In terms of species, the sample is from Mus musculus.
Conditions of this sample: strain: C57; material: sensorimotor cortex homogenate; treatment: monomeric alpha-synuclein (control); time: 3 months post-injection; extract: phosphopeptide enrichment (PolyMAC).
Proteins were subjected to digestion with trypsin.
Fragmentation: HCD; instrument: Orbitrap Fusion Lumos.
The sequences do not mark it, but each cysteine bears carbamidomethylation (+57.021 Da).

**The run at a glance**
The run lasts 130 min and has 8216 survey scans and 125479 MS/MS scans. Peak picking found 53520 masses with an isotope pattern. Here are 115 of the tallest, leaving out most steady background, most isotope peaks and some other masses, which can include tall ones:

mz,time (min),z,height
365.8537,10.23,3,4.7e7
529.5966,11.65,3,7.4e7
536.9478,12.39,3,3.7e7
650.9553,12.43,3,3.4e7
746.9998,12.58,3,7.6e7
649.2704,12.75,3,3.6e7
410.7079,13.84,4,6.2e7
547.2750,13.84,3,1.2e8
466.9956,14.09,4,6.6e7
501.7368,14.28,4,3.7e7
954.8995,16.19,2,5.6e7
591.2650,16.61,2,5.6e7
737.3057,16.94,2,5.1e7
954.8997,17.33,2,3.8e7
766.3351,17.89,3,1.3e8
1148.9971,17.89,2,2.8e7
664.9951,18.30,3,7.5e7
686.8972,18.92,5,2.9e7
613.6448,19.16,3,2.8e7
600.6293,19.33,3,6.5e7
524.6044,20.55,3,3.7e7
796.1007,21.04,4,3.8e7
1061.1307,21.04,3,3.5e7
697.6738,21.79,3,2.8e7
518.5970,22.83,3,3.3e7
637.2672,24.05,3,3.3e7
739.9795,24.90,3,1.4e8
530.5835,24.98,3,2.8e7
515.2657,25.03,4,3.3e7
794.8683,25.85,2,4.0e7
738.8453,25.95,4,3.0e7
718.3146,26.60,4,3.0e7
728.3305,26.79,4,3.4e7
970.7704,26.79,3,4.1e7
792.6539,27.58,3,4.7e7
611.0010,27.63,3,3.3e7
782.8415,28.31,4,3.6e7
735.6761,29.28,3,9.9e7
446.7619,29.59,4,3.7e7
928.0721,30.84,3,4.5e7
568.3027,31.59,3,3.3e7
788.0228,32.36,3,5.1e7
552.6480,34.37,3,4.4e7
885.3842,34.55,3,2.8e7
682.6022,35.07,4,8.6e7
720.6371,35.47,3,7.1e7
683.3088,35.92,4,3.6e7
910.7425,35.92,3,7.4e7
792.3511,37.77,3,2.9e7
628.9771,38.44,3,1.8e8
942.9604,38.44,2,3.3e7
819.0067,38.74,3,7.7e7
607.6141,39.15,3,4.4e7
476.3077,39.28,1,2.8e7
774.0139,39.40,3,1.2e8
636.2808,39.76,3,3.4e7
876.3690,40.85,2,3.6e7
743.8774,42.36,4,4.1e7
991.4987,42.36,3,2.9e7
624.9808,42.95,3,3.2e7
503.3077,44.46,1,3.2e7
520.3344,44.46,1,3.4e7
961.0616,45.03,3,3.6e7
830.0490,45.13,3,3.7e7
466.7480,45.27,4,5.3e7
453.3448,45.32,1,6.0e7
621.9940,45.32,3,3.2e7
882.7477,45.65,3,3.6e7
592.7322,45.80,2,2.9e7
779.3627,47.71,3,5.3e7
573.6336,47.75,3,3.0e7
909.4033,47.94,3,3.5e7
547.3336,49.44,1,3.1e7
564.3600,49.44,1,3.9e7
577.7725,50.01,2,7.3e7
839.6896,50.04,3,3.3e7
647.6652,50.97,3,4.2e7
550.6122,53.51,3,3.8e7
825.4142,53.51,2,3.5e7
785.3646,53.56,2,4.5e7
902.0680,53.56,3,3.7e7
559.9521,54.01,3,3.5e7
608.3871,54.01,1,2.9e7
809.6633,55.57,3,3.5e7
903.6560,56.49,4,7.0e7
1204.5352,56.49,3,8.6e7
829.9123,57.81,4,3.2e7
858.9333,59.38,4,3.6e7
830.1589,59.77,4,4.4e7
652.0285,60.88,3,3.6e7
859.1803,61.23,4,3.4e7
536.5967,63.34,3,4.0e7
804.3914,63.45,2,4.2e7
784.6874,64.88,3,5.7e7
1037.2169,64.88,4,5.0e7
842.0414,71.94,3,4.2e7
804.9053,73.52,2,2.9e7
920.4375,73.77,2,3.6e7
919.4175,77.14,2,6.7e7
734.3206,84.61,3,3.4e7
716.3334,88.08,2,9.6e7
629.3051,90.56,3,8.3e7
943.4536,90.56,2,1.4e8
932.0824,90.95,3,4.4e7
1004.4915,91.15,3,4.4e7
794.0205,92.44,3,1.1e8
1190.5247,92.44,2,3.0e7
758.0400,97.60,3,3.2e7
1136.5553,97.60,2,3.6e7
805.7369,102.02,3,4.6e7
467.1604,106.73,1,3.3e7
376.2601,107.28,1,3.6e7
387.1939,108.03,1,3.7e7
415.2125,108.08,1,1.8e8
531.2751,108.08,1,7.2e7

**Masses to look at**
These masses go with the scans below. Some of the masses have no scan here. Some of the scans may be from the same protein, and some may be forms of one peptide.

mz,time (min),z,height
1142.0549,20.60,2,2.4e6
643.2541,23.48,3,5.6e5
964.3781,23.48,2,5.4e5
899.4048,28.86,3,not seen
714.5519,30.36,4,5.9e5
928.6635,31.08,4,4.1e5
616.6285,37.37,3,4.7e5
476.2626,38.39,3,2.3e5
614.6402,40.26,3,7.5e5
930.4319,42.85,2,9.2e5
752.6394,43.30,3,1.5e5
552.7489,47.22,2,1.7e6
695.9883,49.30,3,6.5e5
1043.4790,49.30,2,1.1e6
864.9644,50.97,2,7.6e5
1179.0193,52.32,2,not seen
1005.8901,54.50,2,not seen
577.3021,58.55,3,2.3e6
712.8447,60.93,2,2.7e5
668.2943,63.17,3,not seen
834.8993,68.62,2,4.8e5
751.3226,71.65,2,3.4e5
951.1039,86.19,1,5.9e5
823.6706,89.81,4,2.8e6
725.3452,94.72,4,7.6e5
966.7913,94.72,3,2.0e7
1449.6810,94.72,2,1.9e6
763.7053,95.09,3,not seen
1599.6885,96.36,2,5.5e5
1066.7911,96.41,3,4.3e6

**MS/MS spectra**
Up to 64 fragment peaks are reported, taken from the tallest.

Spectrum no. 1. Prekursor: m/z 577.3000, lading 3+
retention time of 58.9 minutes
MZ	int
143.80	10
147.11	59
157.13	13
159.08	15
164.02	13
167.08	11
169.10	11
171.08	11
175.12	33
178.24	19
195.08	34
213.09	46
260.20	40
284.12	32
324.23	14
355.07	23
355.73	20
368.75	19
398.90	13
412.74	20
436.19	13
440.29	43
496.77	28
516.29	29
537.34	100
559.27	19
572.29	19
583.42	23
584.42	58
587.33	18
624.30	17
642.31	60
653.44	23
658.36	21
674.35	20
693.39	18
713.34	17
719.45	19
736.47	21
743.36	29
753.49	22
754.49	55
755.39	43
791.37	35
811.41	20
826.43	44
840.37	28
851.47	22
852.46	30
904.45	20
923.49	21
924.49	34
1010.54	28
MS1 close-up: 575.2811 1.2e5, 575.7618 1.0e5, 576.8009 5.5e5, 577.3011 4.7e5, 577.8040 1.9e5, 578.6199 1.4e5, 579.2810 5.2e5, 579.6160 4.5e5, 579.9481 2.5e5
Interpreted peaks: {"147.11": "y1 +K", "440.29": "y4 +PPV", "537.34": "y5 +P", "791.37": "y7 +SS[Phospho]", "904.45": "y8 +L", "642.31": "b7", "755.39": "b8 +L", "826.43": "b9 +A", "693.39": "y7-H3PO4", "624.30": "b7-H2O"}
Rank 1: LPAGSSELALSS[Phospho]PPPVK 65% / LPAGSSELALS[Phospho]SPPPVK 25%
The site of the modification is ambiguous.

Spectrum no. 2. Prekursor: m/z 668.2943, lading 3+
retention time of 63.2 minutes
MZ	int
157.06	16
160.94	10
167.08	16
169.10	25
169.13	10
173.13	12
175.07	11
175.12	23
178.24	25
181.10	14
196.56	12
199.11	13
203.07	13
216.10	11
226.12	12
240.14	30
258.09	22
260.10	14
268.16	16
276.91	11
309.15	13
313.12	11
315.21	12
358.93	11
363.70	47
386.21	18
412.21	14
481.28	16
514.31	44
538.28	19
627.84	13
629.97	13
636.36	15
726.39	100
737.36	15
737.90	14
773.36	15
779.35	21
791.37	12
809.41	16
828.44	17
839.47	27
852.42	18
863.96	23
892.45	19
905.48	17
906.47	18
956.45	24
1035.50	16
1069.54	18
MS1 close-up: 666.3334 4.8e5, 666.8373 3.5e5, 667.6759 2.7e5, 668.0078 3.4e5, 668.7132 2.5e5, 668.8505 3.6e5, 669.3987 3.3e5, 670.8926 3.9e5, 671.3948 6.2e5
Interpreted peaks: {"175.12": "y1 +R", "386.21": "y3 +PN", "514.31": "y4 +K", "726.39": "y6 +PD", "363.70": "y6²⁺", "839.47": "y7 +L", "636.36": "y11²⁺", "203.07": "b2 +SD", "627.84": "y11-NH3²⁺", "175.07": "a2"}
Rank 1: SDSCS[Phospho]DFTAILPDKPNR 40% / SDS[Phospho]CSDFTAILPDKPNR 35% / SDSCSDFT[Phospho]AILPDKPNR 5% / S[Phospho]DSCSDFTAILPDKPNR 5%
The site of the modification is ambiguous.

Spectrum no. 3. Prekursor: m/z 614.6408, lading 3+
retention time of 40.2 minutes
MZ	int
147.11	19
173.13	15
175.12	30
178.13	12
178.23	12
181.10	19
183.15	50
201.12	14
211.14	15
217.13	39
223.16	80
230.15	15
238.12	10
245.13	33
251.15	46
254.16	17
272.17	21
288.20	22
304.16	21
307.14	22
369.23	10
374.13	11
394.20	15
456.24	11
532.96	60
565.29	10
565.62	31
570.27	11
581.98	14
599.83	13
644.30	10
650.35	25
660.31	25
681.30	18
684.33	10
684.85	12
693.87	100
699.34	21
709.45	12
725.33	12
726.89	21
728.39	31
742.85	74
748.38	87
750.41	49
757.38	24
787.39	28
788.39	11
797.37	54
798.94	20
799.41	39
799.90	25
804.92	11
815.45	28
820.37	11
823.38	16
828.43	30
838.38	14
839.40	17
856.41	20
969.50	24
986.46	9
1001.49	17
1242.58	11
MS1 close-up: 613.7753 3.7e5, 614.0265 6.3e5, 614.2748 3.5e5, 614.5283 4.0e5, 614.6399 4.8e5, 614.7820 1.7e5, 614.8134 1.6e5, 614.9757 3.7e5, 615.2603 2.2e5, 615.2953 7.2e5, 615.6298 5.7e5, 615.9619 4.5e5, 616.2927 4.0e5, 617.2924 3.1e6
Interpreted peaks: {"175.12": "y1 +R", "304.16": "y2 +E", "787.39": "y6", "394.20": "y6²⁺", "699.34": "y11²⁺", "742.85": "y12²⁺ +S", "565.62": "y14³⁺ +PI", "245.13": "b2 +FP", "856.41": "y7-H3PO4", "969.50": "y8-H3PO4", "599.83": "y10-H3PO4²⁺", "650.35": "y11-H3PO4²⁺", "693.87": "y12-H3PO4²⁺", "750.41": "y13-H3PO4²⁺", "798.94": "y14-H3PO4²⁺", "217.13": "a2", "581.98": "precursor-H3PO4³⁺"}
Rank 1: FPISTTKIS[Phospho]PKEEER 99%

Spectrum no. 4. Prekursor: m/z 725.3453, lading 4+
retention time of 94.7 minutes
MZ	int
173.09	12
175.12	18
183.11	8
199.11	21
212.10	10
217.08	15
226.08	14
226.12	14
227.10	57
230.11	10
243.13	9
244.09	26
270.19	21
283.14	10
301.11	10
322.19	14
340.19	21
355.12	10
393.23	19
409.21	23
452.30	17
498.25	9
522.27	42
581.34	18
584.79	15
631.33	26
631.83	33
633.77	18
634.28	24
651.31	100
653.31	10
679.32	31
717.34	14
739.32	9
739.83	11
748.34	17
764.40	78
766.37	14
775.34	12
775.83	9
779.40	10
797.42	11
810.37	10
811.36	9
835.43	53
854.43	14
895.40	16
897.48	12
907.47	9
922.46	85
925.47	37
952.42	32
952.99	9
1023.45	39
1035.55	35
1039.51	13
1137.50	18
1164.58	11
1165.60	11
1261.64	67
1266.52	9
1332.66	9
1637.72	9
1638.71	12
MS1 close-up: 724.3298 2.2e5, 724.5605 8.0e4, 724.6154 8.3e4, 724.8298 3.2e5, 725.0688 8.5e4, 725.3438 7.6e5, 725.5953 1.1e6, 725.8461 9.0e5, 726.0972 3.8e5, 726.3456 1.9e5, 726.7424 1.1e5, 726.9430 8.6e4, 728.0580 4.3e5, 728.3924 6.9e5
Interpreted peaks: {"175.12": "y1 +R", "322.19": "y2 +F", "393.23": "y3 +A", "522.27": "y4 +E", "651.31": "y5 +E", "764.40": "y6 +L", "835.43": "y7 +A", "922.46": "y8 +S", "1035.55": "y9 +L", "1164.58": "y10 +E", "1261.64": "y11 +P", "631.33": "y11²⁺", "270.19": "b2 +RL", "679.32": "b5 +S[Phospho]LE", "895.40": "b7 +SE", "952.42": "b8 +G", "1023.45": "b9 +A", "1137.50": "b10 +N", "633.77": "b11²⁺ +E", "1637.72": "b16", "779.40": "y15-H2O²⁺", "452.30": "b4-H3PO4", "581.34": "b5-H3PO4", "797.42": "b7-H3PO4", "854.43": "b8-H3PO4", "925.47": "b9-H3PO4", "1039.51": "b10-H3PO4", "584.79": "b11-H3PO4²⁺", "739.32": "b14-H2O²⁺", "173.09": "internal AT", "199.11": "internal PE-CO", "212.10": "internal GAT-H2O", "217.08": "internal ES", "226.08": "internal NE-H2O", "227.10": "internal PE", "230.11": "internal GAT", "243.13": "internal LE", "244.09": "internal NE", "301.11": "internal NEG", "340.19": "internal PEL", "498.25": "internal PELSA", "631.83": "y11²⁺ iso1", "634.28": "b11²⁺ iso1", "739.83": "b14-H2O²⁺ iso1", "1165.60": "y10 iso1"}
Rank 1: RLS[Phospho]LESEGANEGATAAPELSALEEAFR 99%

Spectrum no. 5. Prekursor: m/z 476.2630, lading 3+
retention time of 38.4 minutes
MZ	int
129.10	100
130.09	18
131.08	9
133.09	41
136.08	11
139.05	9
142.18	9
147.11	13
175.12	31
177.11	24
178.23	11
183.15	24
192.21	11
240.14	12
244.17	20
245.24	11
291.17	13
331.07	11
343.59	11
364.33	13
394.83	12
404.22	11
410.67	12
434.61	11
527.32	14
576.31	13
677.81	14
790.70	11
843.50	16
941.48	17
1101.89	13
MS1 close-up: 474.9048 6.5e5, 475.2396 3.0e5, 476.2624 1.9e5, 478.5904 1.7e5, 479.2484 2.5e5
Interpreted peaks: {"147.11": "y1 +K", "244.17": "y2 +P", "941.48": "y8", "576.31": "y10²⁺ +PI", "129.10": "y1-H2O", "130.09": "y1-NH3", "843.50": "y8-H3PO4", "527.32": "y10-H3PO4²⁺"}
Rank 1: KFPISTTKIS[Phospho]PK 50% / KFPISTT[Phospho]KISPK 20% / KFPIST[Phospho]TKISPK 15% / KFPIS[Phospho]TTKISPK 10%
The site of the modification is ambiguous.

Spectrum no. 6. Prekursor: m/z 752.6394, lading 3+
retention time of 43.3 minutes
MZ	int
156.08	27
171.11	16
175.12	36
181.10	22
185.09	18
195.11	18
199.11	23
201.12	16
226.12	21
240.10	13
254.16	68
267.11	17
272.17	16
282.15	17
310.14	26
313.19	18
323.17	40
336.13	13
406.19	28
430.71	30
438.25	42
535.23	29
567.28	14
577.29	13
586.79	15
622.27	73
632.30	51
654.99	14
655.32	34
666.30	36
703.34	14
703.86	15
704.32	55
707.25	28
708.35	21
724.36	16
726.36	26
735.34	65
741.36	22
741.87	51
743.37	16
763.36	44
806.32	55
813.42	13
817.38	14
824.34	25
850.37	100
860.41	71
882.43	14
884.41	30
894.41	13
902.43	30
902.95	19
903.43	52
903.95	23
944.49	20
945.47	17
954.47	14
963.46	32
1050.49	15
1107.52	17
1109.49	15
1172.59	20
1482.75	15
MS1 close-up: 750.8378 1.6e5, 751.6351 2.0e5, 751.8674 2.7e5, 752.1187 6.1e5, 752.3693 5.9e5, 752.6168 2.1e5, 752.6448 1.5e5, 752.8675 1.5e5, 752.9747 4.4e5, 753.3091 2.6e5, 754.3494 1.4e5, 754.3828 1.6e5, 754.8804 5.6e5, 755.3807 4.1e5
Interpreted peaks: {"175.12": "y1 +R", "406.19": "y3 +AC", "535.23": "y4 +E", "622.27": "y5 +S", "735.34": "y6 +L", "850.37": "y7 +D", "963.46": "y8 +L", "1050.49": "y9 +S", "1107.52": "y10 +G", "824.34": "b7", "707.25": "b6-H2O", "726.36": "b7-H3PO4", "806.32": "b7-H2O"}
Rank 1: RES[Phospho]QGSVSS[Phospho]AGSLDLSEACR 45% / RES[Phospho]QGSVS[Phospho]SAGSLDLSEACR 35% / RES[Phospho]QGS[Phospho]VSSAGSLDLSEACR 10%
The site of the modification is ambiguous.

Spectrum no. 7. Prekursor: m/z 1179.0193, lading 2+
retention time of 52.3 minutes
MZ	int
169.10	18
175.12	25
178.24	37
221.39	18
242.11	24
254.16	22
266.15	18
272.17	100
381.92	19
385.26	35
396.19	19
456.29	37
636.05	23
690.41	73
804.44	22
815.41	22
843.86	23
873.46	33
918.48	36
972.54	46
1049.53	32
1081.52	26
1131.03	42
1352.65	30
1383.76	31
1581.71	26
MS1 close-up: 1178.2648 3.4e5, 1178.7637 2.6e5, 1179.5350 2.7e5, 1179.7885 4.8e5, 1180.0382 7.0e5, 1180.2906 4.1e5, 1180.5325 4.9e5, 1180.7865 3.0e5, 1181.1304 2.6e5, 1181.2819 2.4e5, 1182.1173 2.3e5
Interpreted peaks: {"175.12": "y1 +R", "272.17": "y2 +P", "385.26": "y3 +I", "456.29": "y4 +A", "690.41": "y6 +PH", "804.44": "y7 +N", "918.48": "y8 +N", "1049.53": "y9 +M", "1352.65": "y12 +SSE", "254.16": "y2-H2O", "1081.52": "y21-H3PO4²⁺"}
Rank 1: PTS[Phospho]PTPDGTASSEMNNPHAIPR 50% / PTSPT[Phospho]PDGTASSEMNNPHAIPR 15% / PT[Phospho]SPTPDGTASSEMNNPHAIPR 15% / PTSPTPDGT[Phospho]ASSEMNNPHAIPR 5%
The site of the modification is ambiguous.

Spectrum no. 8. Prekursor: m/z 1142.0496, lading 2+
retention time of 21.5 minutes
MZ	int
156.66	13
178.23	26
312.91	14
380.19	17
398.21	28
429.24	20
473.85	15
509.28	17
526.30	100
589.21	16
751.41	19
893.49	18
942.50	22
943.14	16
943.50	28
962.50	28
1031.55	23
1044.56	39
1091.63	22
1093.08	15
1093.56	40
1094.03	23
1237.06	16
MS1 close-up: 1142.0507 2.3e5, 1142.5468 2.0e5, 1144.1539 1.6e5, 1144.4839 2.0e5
Interpreted peaks: {"429.24": "y4", "526.30": "y5 +P", "751.41": "y7 +PQ", "962.50": "y10 +PGG", "942.50": "b10"}
Rank 1: KSLAASGAQQPDS[Phospho]PGGPQPPGQK 60%

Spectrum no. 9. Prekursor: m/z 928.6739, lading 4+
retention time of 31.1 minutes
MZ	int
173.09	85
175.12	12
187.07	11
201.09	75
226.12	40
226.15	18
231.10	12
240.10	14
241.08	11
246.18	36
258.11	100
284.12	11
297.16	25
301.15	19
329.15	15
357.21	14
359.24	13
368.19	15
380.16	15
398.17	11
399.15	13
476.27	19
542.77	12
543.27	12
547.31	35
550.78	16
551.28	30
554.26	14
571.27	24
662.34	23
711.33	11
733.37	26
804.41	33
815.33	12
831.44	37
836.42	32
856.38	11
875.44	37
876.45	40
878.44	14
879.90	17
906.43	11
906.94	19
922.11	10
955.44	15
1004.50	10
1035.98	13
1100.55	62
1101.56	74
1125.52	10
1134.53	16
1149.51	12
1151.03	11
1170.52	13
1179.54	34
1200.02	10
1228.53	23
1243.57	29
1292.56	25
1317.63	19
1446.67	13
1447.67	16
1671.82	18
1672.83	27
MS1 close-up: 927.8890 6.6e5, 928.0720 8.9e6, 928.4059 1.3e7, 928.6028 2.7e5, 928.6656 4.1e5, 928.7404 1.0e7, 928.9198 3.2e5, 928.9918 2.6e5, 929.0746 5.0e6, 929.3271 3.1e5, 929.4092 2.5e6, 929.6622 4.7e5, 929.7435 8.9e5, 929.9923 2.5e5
Interpreted peaks: none made
Rank 1: no peptide assigned

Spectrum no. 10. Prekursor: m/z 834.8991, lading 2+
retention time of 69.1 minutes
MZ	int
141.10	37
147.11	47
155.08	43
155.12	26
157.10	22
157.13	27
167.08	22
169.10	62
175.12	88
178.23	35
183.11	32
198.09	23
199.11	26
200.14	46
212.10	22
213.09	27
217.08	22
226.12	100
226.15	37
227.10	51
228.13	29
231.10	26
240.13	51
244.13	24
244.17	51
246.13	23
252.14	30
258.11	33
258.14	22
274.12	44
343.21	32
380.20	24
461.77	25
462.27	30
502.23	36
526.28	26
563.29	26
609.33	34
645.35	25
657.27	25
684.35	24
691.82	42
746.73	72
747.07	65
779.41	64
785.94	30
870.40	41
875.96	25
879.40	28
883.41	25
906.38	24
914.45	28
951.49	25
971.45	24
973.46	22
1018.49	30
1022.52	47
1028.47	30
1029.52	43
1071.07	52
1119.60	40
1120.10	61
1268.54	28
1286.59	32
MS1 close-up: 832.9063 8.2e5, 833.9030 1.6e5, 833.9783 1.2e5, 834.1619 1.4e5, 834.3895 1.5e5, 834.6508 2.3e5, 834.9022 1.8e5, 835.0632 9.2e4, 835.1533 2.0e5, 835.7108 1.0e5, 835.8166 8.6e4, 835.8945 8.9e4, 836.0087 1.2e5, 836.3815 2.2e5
Interpreted peaks: none made
Rank 1: none found

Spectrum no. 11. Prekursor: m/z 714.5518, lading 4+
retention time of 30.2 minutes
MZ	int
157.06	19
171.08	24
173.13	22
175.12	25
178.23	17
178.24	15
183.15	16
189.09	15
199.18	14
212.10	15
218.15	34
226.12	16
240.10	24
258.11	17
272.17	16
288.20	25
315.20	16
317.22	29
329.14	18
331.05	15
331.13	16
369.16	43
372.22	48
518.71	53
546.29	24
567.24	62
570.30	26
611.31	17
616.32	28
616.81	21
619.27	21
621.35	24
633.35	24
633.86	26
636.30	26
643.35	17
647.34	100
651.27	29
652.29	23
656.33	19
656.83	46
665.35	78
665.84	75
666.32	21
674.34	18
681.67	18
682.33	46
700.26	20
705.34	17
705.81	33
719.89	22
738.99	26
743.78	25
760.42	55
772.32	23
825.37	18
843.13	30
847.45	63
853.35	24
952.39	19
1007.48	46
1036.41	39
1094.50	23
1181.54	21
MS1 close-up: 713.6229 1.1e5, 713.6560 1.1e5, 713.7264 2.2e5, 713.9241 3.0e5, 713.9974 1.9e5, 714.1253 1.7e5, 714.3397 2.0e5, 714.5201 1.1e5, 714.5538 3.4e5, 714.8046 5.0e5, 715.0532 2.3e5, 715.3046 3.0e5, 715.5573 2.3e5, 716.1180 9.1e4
Interpreted peaks: {"218.15": "y2 +AK", "317.22": "y3 +V", "546.29": "y5 +ND", "647.34": "y6 +T", "760.42": "y7 +L", "847.45": "y8 +S", "1007.48": "y9 +C", "1094.50": "y10 +S", "1181.54": "y11 +S", "853.35": "b7", "700.26": "b13²⁺", "743.78": "b14²⁺ +S", "1036.41": "b10-H3PO4", "518.71": "b10-H3PO4²⁺", "567.24": "b11-H3PO4²⁺", "651.27": "b13-H3PO4²⁺", "329.14": "internal NDV", "331.13": "internal TND"}
Rank 1: GM[Oxidation]HM[Oxidation]HQVGGS[Phospho]PPASSTSSCSLTNDVAK 98%

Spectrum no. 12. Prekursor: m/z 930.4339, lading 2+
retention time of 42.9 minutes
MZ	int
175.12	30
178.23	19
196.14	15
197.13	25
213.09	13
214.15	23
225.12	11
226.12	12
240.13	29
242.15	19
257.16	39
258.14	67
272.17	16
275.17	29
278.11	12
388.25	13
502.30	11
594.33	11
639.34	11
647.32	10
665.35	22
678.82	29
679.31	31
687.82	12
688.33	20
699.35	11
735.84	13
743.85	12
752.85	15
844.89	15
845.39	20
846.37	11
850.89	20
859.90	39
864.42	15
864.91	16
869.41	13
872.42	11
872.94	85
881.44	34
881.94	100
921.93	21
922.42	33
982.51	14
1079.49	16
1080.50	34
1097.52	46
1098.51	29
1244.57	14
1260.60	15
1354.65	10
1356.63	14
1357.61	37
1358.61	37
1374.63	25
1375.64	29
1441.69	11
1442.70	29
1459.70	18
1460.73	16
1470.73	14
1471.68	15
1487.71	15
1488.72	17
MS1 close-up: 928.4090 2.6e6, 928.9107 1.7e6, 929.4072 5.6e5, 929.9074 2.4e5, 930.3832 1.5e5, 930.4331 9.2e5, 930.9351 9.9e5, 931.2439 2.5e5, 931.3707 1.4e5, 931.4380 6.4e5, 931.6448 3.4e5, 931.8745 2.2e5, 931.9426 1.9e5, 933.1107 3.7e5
Interpreted peaks: {"275.17": "y2 +QK", "388.25": "y3 +I", "502.30": "y4 +N", "665.35": "y5 +Y", "1374.63": "y11", "687.82": "y11²⁺", "242.15": "b2 +QL", "699.35": "b6", "257.16": "y2-H2O", "258.14": "y2-NH3", "1356.63": "y11-H2O", "1357.61": "y11-NH3", "678.82": "y11-H2O²⁺", "679.31": "y11-NH3²⁺", "225.12": "b2-NH3", "982.51": "b9-H3PO4", "1097.52": "b10-H3PO4", "1487.71": "b13-H3PO4", "214.15": "a2", "881.44": "precursor-H3PO4²⁺", "921.93": "precursor-NH3²⁺", "688.33": "y11²⁺ iso1", "1358.61": "y11-NH3 iso1", "1375.64": "y11 iso1"}
Rank 1: QLEDGRTLS[Phospho]DYNIQK 55% / QLEDGRT[Phospho]LSDYNIQK 40%
The site of the modification is ambiguous.

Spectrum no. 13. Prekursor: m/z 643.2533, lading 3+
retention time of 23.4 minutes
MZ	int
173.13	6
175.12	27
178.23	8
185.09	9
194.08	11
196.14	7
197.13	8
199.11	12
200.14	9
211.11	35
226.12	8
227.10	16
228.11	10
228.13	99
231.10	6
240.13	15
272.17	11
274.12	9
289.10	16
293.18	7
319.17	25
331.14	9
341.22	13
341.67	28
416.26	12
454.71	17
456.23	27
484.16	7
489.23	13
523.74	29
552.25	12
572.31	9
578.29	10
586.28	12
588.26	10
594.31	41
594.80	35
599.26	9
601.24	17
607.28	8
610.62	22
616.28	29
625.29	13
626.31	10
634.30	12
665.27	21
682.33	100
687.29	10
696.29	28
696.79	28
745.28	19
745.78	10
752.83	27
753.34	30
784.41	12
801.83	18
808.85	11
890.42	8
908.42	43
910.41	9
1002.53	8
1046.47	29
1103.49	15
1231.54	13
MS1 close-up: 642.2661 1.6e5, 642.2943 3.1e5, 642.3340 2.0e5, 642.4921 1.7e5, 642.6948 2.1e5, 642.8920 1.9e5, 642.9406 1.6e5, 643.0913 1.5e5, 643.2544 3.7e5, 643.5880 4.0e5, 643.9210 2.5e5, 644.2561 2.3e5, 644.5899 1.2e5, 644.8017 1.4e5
Interpreted peaks: {"175.12": "y1 +R", "319.17": "y3 +GS", "456.23": "y4 +H", "682.33": "y6 +PE", "341.67": "y6²⁺", "908.42": "y8 +PE", "454.71": "y8²⁺", "228.13": "b2 +VQ", "341.22": "b3 +L", "890.42": "y8-H2O", "489.23": "y9-H3PO4²⁺", "601.24": "y11-H3PO4²⁺", "665.27": "y13-H3PO4²⁺", "745.28": "y14-H3PO4²⁺", "801.83": "y15-H3PO4²⁺", "211.11": "b2-NH3", "200.14": "a2", "199.11": "internal PE-CO", "227.10": "internal PE", "274.12": "internal LC", "289.10": "internal CGA", "331.14": "internal LCG"}
Rank 1: VQLCGAGS[Phospho]S[Phospho]PEPEHGSR 99%

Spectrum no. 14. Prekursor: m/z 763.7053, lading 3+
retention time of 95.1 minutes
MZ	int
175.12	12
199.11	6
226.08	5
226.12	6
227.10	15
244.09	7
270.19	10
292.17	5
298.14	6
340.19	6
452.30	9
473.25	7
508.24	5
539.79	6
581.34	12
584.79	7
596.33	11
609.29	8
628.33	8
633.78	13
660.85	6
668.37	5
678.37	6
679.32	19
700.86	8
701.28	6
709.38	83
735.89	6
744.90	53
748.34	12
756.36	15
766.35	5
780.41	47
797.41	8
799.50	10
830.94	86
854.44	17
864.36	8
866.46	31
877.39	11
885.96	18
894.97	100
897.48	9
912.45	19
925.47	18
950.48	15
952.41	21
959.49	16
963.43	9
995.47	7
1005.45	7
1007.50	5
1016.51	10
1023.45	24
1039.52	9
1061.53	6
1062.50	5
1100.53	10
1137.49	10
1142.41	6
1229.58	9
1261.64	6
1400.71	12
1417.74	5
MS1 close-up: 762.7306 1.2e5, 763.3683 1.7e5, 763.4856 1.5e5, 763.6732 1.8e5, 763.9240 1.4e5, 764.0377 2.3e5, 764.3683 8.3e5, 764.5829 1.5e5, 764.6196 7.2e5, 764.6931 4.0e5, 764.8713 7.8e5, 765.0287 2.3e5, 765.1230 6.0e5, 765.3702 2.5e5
Interpreted peaks: {"175.12": "y1 +R", "678.37": "y5", "539.79": "y9²⁺", "596.33": "y10²⁺ +L", "660.85": "y11²⁺ +E", "1417.74": "y12 +P", "709.38": "y12²⁺", "744.90": "y13²⁺ +A", "780.41": "y14²⁺ +A", "830.94": "y15²⁺ +T", "866.46": "y16²⁺ +A", "894.97": "y17²⁺ +G", "959.49": "y18²⁺ +E", "1016.51": "y19²⁺ +N", "1061.53": "y9-NH3", "1400.71": "y12-NH3", "700.86": "y12-NH3²⁺", "735.89": "y13-H2O²⁺", "885.96": "y17-H2O²⁺", "950.48": "y18-H2O²⁺", "1007.50": "y19-H2O²⁺", "199.11": "internal PE-CO", "227.10": "internal PE", "244.09": "internal NE", "298.14": "internal APE"}
Rank 1: EGANEGATAAPELSALEEAFRR 99%

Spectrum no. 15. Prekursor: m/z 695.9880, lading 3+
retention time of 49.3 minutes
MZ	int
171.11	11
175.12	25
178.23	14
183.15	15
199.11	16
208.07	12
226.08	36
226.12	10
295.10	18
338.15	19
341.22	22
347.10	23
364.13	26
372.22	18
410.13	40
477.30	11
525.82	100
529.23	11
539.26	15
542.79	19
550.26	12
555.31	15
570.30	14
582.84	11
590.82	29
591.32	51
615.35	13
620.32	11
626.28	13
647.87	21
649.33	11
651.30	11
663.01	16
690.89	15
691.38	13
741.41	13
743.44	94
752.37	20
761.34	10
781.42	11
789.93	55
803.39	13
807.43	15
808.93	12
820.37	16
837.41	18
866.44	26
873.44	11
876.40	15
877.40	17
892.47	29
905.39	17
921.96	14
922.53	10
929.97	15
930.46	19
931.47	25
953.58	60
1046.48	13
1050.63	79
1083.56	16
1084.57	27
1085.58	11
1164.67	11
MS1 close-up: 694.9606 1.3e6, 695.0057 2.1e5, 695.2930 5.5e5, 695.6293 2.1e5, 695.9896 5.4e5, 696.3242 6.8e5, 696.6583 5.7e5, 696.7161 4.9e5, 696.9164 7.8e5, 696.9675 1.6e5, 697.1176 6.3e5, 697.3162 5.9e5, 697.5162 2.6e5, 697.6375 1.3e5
Interpreted peaks: {"743.44": "y6", "372.22": "y6²⁺", "953.58": "y8 +PL", "477.30": "y8²⁺", "1050.63": "y9 +P", "525.82": "y9²⁺", "1164.67": "y10 +N", "582.84": "y10²⁺", "741.41": "y13²⁺ +TSE", "789.93": "y14²⁺ +P", "226.08": "b2 +[Gln->pyro-Glu]-QN", "781.42": "y14-NH3²⁺", "208.07": "b2-H2O", "295.10": "b3-H3PO4", "410.13": "b4-H3PO4", "171.11": "internal PT-CO", "199.11": "internal PT", "529.23": "internal PTSEN"}
Rank 1: [Gln->pyro-Glu]-QNS[Phospho]DPTSENPPLPTRIEK 99%

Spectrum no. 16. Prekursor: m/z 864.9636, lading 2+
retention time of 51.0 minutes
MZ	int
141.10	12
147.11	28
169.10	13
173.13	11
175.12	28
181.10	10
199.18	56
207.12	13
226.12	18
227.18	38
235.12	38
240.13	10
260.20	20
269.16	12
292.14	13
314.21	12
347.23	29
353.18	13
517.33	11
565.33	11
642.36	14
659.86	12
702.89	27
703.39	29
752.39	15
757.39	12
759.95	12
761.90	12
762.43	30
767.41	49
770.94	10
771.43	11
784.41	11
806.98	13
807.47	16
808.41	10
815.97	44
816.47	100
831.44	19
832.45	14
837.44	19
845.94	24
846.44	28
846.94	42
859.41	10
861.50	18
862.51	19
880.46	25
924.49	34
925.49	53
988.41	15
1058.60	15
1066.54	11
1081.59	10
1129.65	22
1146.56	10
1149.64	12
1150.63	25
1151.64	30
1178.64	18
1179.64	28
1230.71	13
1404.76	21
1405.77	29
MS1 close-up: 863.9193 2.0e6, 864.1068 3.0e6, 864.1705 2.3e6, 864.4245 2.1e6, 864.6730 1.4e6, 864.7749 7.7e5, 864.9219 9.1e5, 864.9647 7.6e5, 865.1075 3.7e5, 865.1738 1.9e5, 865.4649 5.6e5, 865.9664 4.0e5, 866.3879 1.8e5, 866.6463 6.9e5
Interpreted peaks: {"147.11": "y1 +K", "260.20": "y2 +L", "347.23": "y3 +S", "517.33": "y5 +GL", "762.43": "y8 +SSA", "861.50": "y9 +V", "808.41": "y16²⁺", "227.18": "b2 +IL", "314.21": "b3 +S", "1058.60": "y11-H3PO4", "1129.65": "y12-H3PO4", "565.33": "y12-H3PO4²⁺", "1230.71": "y13-H3PO4", "1404.76": "y15-H3PO4", "702.89": "y15-H3PO4²⁺", "642.36": "b7-H3PO4", "199.18": "a2", "815.97": "precursor-H3PO4²⁺", "703.39": "y15-H3PO4²⁺ iso1", "862.51": "y9 iso1", "1405.77": "y15-H3PO4 iso1"}
Rank 1: ILSSTAS[Phospho]KVSSAGLSLK 99%

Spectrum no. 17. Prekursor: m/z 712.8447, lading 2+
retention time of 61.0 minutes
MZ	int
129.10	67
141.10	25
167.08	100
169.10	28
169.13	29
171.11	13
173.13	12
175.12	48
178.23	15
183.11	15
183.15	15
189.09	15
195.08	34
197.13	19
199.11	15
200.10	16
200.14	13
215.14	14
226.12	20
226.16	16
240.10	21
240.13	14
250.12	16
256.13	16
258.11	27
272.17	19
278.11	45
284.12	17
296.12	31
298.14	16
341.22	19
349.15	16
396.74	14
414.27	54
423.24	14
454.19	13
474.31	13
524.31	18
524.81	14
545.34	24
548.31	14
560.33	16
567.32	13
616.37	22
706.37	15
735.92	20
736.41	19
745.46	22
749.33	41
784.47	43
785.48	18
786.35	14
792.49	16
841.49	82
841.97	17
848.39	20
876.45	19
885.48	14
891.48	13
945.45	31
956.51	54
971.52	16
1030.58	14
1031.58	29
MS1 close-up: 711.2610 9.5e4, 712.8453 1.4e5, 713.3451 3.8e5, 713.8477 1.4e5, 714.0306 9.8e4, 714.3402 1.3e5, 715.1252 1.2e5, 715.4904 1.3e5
Interpreted peaks: {"175.12": "y1 +R", "474.31": "y4 +VLS", "545.34": "y5 +A", "616.37": "y6 +A", "784.47": "y8 +PA", "841.49": "y9 +G", "956.51": "y10 +D", "189.09": "b2 +TS", "258.11": "b3-H3PO4", "226.12": "internal GPA", "240.13": "internal PAA"}
Rank 1: TSS[Phospho]LDGPAAAVLSR 85% / TS[Phospho]SLDGPAAAVLSR 10%
The site of the modification is ambiguous.

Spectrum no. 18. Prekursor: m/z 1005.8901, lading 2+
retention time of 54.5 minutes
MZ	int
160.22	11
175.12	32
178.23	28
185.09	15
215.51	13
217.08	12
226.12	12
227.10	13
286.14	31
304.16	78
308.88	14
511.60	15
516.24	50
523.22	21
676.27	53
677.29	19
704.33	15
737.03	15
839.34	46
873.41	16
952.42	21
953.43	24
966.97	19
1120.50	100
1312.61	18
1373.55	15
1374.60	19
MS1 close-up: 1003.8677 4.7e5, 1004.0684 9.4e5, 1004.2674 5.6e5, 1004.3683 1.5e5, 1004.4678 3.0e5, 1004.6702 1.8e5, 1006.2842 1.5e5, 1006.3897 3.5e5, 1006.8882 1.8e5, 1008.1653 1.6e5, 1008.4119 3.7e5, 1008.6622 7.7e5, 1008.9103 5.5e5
Interpreted peaks: {"175.12": "y1 +R", "304.16": "y2 +E", "516.24": "y4 +PD", "676.27": "y5 +C", "839.34": "y6 +Y", "952.42": "y7 +L", "1120.50": "y9 +PA", "286.14": "b3 +GDI", "953.43": "y7 iso1"}
Rank 1: GDIYCS[Phospho]DPALYCPDER 85% / GDIY[Phospho]CSDPALYCPDER 15%
The site of the modification is ambiguous.

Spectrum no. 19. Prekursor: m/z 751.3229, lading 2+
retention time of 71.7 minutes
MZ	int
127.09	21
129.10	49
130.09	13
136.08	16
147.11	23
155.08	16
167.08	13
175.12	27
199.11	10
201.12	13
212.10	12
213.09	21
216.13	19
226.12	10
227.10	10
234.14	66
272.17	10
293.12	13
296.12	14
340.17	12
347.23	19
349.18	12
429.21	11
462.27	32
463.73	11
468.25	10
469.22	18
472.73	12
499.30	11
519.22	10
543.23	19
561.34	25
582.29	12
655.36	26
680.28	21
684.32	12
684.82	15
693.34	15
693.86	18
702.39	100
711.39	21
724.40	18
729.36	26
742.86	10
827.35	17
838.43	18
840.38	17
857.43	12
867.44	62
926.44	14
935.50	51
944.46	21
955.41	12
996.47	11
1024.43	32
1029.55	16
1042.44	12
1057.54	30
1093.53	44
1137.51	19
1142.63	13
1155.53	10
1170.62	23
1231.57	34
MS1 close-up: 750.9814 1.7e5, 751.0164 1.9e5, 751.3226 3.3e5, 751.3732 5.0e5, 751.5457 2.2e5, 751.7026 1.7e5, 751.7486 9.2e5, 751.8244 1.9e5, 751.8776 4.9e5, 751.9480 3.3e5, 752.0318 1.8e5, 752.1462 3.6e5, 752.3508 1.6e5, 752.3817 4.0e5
Interpreted peaks: {"175.12": "y1 +R", "655.36": "y5", "867.44": "y7 +PD", "996.47": "y8 +E", "1093.53": "y9 +P", "155.08": "b2 +GP", "127.09": "a2"}
Rank 1: GPSS[Phospho]PEPDFSVFR 85% / GPS[Phospho]SPEPDFSVFR 15%
The site of the modification is ambiguous.
Likely co-fragmented peptide: HGGYQPSDEHKTDLNPDNLQGGDDLDPNYVLSSR [z=5] - y3 349.18, y4 462.27, b5 543.23, y5 561.34, y6 724.40, y8 935.50

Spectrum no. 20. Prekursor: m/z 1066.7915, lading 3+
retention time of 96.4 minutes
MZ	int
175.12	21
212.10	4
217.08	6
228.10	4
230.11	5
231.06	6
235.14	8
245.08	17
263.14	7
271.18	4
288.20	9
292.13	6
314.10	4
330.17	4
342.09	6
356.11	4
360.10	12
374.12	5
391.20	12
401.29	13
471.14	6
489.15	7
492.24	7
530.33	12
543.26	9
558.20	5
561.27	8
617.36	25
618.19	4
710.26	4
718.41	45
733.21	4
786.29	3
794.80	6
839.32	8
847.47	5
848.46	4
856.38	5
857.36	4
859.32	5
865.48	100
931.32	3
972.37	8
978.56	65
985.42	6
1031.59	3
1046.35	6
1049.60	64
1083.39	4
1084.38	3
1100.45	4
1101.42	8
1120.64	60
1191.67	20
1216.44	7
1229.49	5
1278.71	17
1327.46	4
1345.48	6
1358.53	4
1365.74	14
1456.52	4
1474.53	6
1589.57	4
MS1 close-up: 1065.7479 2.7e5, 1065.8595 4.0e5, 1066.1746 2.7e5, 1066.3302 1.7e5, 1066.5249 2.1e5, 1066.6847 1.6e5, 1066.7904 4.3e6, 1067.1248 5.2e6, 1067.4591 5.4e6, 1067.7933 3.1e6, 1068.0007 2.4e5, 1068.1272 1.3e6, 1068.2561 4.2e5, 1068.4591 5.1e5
Interpreted peaks: {"175.12": "y1 +R", "288.20": "y2 +L", "401.29": "y3 +L", "530.33": "y4 +E", "617.36": "y5 +S", "718.41": "y6 +T", "865.48": "y7 +F", "978.56": "y8 +L", "1049.60": "y9 +A", "1120.64": "y10 +A", "1191.67": "y11 +A", "1278.71": "y12 +S", "1365.74": "y13 +S", "263.14": "b2 +VY", "391.20": "b3 +Q", "492.24": "b4 +T", "972.37": "b8", "1101.42": "b9 +E", "1216.44": "b10 +D", "1345.48": "b11 +E", "1474.53": "b12 +E", "271.18": "y2-NH3", "847.47": "y7-H2O", "848.46": "y7-NH3", "1031.59": "y9-H2O", "561.27": "b5-H3PO4", "1084.38": "b9-NH3", "1456.52": "b12-H2O", "235.14": "a2", "212.10": "internal QT-H2O", "217.08": "internal TD", "230.11": "internal QT", "231.06": "internal DD", "245.08": "internal DE", "292.13": "internal YQ", "330.17": "internal SEL", "342.09": "internal DED-H2O", "356.11": "internal EDE-H2O", "360.10": "internal DED", "374.12": "internal EDE", "489.15": "internal DEDE"}
Rank 1: VYQTS[Phospho]PTDEDEEDDESSAAALFTSELLR 90%

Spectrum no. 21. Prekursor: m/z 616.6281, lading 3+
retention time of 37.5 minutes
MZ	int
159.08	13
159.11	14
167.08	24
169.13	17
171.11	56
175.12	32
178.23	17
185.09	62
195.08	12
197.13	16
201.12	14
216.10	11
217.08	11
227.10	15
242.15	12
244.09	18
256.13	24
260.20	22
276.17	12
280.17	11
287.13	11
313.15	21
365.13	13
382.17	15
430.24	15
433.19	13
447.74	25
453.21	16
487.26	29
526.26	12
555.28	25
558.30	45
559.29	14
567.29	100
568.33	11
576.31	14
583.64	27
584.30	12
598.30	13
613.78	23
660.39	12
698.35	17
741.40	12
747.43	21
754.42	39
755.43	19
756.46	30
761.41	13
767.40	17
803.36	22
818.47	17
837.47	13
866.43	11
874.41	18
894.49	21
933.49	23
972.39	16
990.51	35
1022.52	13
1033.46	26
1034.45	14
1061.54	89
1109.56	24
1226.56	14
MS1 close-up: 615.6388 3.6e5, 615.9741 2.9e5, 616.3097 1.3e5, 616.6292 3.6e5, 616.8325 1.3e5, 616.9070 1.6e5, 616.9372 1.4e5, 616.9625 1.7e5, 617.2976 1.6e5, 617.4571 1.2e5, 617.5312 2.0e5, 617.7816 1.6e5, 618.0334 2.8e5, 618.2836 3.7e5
Interpreted peaks: {"175.12": "y1 +R", "430.24": "y4 +PTG", "487.26": "y5 +G", "558.30": "y6 +A", "754.42": "y8 +PV", "185.09": "b2 +[Acetyl]-AA", "256.13": "b3 +A", "313.15": "b4 +G", "894.49": "y10-H3PO4", "447.74": "y10-H3PO4²⁺", "1109.56": "y13-H3PO4", "555.28": "y13-H3PO4²⁺", "167.08": "b2-H2O", "382.17": "b5-H2O", "453.21": "b6-H2O", "216.10": "internal AGS", "242.15": "internal AAV", "287.13": "internal AAGS"}
Rank 1: [Acetyl]-AAAGSAAVSGAGT[Phospho]PVAGPTGR 98%

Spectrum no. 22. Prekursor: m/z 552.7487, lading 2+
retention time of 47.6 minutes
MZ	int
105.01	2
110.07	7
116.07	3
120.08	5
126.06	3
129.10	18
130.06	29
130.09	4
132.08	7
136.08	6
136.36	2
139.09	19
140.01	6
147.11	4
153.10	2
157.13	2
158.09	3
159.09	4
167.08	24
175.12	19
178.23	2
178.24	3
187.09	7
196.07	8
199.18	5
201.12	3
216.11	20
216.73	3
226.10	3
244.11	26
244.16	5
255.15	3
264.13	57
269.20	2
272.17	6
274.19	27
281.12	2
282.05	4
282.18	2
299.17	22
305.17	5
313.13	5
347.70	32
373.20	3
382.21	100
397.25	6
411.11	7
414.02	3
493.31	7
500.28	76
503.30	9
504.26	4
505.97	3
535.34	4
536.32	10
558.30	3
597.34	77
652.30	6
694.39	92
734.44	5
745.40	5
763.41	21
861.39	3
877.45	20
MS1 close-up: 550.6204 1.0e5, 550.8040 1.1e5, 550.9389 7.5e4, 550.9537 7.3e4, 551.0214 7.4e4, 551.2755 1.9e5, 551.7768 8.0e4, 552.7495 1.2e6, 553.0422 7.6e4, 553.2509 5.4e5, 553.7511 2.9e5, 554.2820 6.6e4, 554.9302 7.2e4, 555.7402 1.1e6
Interpreted peaks: {"175.12": "y1 +R", "274.19": "y2 +V", "500.28": "y4 +PE", "597.34": "y5 +P", "299.17": "y5²⁺", "694.39": "y6 +P", "347.70": "y6²⁺", "861.39": "y7 +S[Phospho]", "244.11": "b2 +GW", "411.11": "b3 +S[Phospho]", "158.09": "y1-NH3", "763.41": "y7-H3PO4", "382.21": "y7-H3PO4²⁺", "226.10": "b2-H2O", "313.13": "b3-H3PO4", "216.11": "a2", "159.09": "Imm-W"}
Rank 1: GWS[Phospho]PPPEVR 99%

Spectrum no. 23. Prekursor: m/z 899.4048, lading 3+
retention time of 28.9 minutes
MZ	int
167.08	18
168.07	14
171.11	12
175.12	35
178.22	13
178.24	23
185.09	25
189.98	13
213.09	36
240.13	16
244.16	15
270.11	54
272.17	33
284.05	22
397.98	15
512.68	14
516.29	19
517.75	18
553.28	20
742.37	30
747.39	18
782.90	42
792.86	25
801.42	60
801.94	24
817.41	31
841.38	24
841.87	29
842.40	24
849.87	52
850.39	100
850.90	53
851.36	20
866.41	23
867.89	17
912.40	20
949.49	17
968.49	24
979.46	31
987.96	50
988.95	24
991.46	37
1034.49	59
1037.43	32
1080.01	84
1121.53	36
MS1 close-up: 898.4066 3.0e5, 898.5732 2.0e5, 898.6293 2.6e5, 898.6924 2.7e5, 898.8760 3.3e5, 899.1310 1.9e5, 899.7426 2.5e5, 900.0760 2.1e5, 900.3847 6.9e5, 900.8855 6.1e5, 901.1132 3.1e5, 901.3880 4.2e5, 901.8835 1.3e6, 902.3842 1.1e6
Interpreted peaks: {"175.12": "y1 +R", "516.29": "y5", "742.37": "y7 +PE", "968.49": "y9 +PE", "782.90": "y14²⁺", "866.41": "y15²⁺ +S[Phospho]", "171.11": "b2 +VA", "850.39": "b9", "817.41": "y15-H3PO4²⁺", "987.96": "y18-H3PO4²⁺", "1080.01": "y20-H3PO4²⁺", "270.11": "internal GPD"}
Rank 1: VAGPDPSPEDS[Phospho]PNQRTPEPEAAQAR 90%

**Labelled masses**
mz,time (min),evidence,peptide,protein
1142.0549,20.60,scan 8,KSLAASGAQQPDS[Phospho]PGGPQPPGQK (uncertain),"Habp4, if the peptide is right"
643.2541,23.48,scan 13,VQLCGAGS[Phospho]S[Phospho]PEPEHGSR,Begain
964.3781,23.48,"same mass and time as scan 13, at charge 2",VQLCGAGS[Phospho]S[Phospho]PEPEHGSR,Begain
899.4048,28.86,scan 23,VAGPDPSPEDS[Phospho]PNQRTPEPEAAQAR,Sowahb
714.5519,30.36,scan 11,GM[Oxidation]HM[Oxidation]HQVGGS[Phospho]PPASSTSSCSLTNDVAK,Rptor
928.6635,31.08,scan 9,unknown,-
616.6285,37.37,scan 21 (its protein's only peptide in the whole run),[Acetyl]-AAAGSAAVSGAGT[Phospho]PVAGPTGR,Snapin (rests on one peptide)
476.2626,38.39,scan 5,KFPISTTKIS[Phospho]PK (site uncertain),Ppp1r12a
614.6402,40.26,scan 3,FPISTTKIS[Phospho]PKEEER,Ppp1r12a
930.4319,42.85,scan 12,QLEDGRTLS[Phospho]DYNIQK (site uncertain),Rps27a (or a close relative)
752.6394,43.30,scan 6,RES[Phospho]QGSVSS[Phospho]AGSLDLSEACR (site uncertain),Rgs12
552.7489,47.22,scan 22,GWS[Phospho]PPPEVR,Acss2
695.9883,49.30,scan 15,[Gln->pyro-Glu]-QNS[Phospho]DPTSENPPLPTRIEK,Tnik
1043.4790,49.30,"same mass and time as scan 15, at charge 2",[Gln->pyro-Glu]-QNS[Phospho]DPTSENPPLPTRIEK,Tnik
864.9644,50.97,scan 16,ILSSTAS[Phospho]KVSSAGLSLK,Ina
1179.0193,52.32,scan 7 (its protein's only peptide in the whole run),PTS[Phospho]PTPDGTASSEMNNPHAIPR (site uncertain),Numb (rests on one peptide)
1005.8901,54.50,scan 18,GDIYCS[Phospho]DPALYCPDER (site uncertain),Begain
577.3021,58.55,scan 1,LPAGSSELALSS[Phospho]PPPVK (site uncertain),Rgs12
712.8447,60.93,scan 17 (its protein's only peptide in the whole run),TSS[Phospho]LDGPAAAVLSR (site uncertain),Arhgap22 (rests on one peptide)
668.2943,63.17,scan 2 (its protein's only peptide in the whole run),SDSCS[Phospho]DFTAILPDKPNR (site uncertain),Rgs8 (rests on one peptide)
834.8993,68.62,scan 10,unknown,-
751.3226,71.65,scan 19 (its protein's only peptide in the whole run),GPSS[Phospho]PEPDFSVFR (site uncertain),Cdh22 (rests on one peptide)
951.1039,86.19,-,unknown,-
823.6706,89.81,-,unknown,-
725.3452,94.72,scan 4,RLS[Phospho]LESEGANEGATAAPELSALEEAFR,Tppp
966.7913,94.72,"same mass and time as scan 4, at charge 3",RLS[Phospho]LESEGANEGATAAPELSALEEAFR,Tppp
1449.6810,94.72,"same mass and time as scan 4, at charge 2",RLS[Phospho]LESEGANEGATAAPELSALEEAFR,Tppp
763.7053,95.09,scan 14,EGANEGATAAPELSALEEAFRR,Tppp
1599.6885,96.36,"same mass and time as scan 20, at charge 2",VYQTS[Phospho]PTDEDEEDDESSAAALFTSELLR,Tnik
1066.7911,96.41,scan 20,VYQTS[Phospho]PTDEDEEDDESSAAALFTSELLR,Tnik

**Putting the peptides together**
- Scans 1 and 6: 2 peptides of Regulator of G-protein signaling 12 (Rgs12, Q8CGE9). These scans cover residues 932-951 and 1222-1238 of its 1381 residues.
- Scans 3 and 5: 2 peptides of Protein phosphatase 1 regulatory subunit 12A (Ppp1r12a, Q9DBR7). These scans cover residues 413-428 of its 1029 residues.
- Scans 4 and 14: 2 peptides of Tubulin polymerization-promoting protein (Tppp, Q7TQD2). These scans cover residues 29-56 of its 218 residues.
- Scans 13 and 18: 2 peptides of Brain-enriched guanylate kinase-associated protein (Begain, Q68EF6). These scans cover residues 224-239 and 533-549 of its 600 residues.
- Scans 15 and 20: 2 peptides of Traf2 and NCK-interacting protein kinase (Tnik, P83510). These scans cover residues 609-626 and 944-971 of its 1323 residues.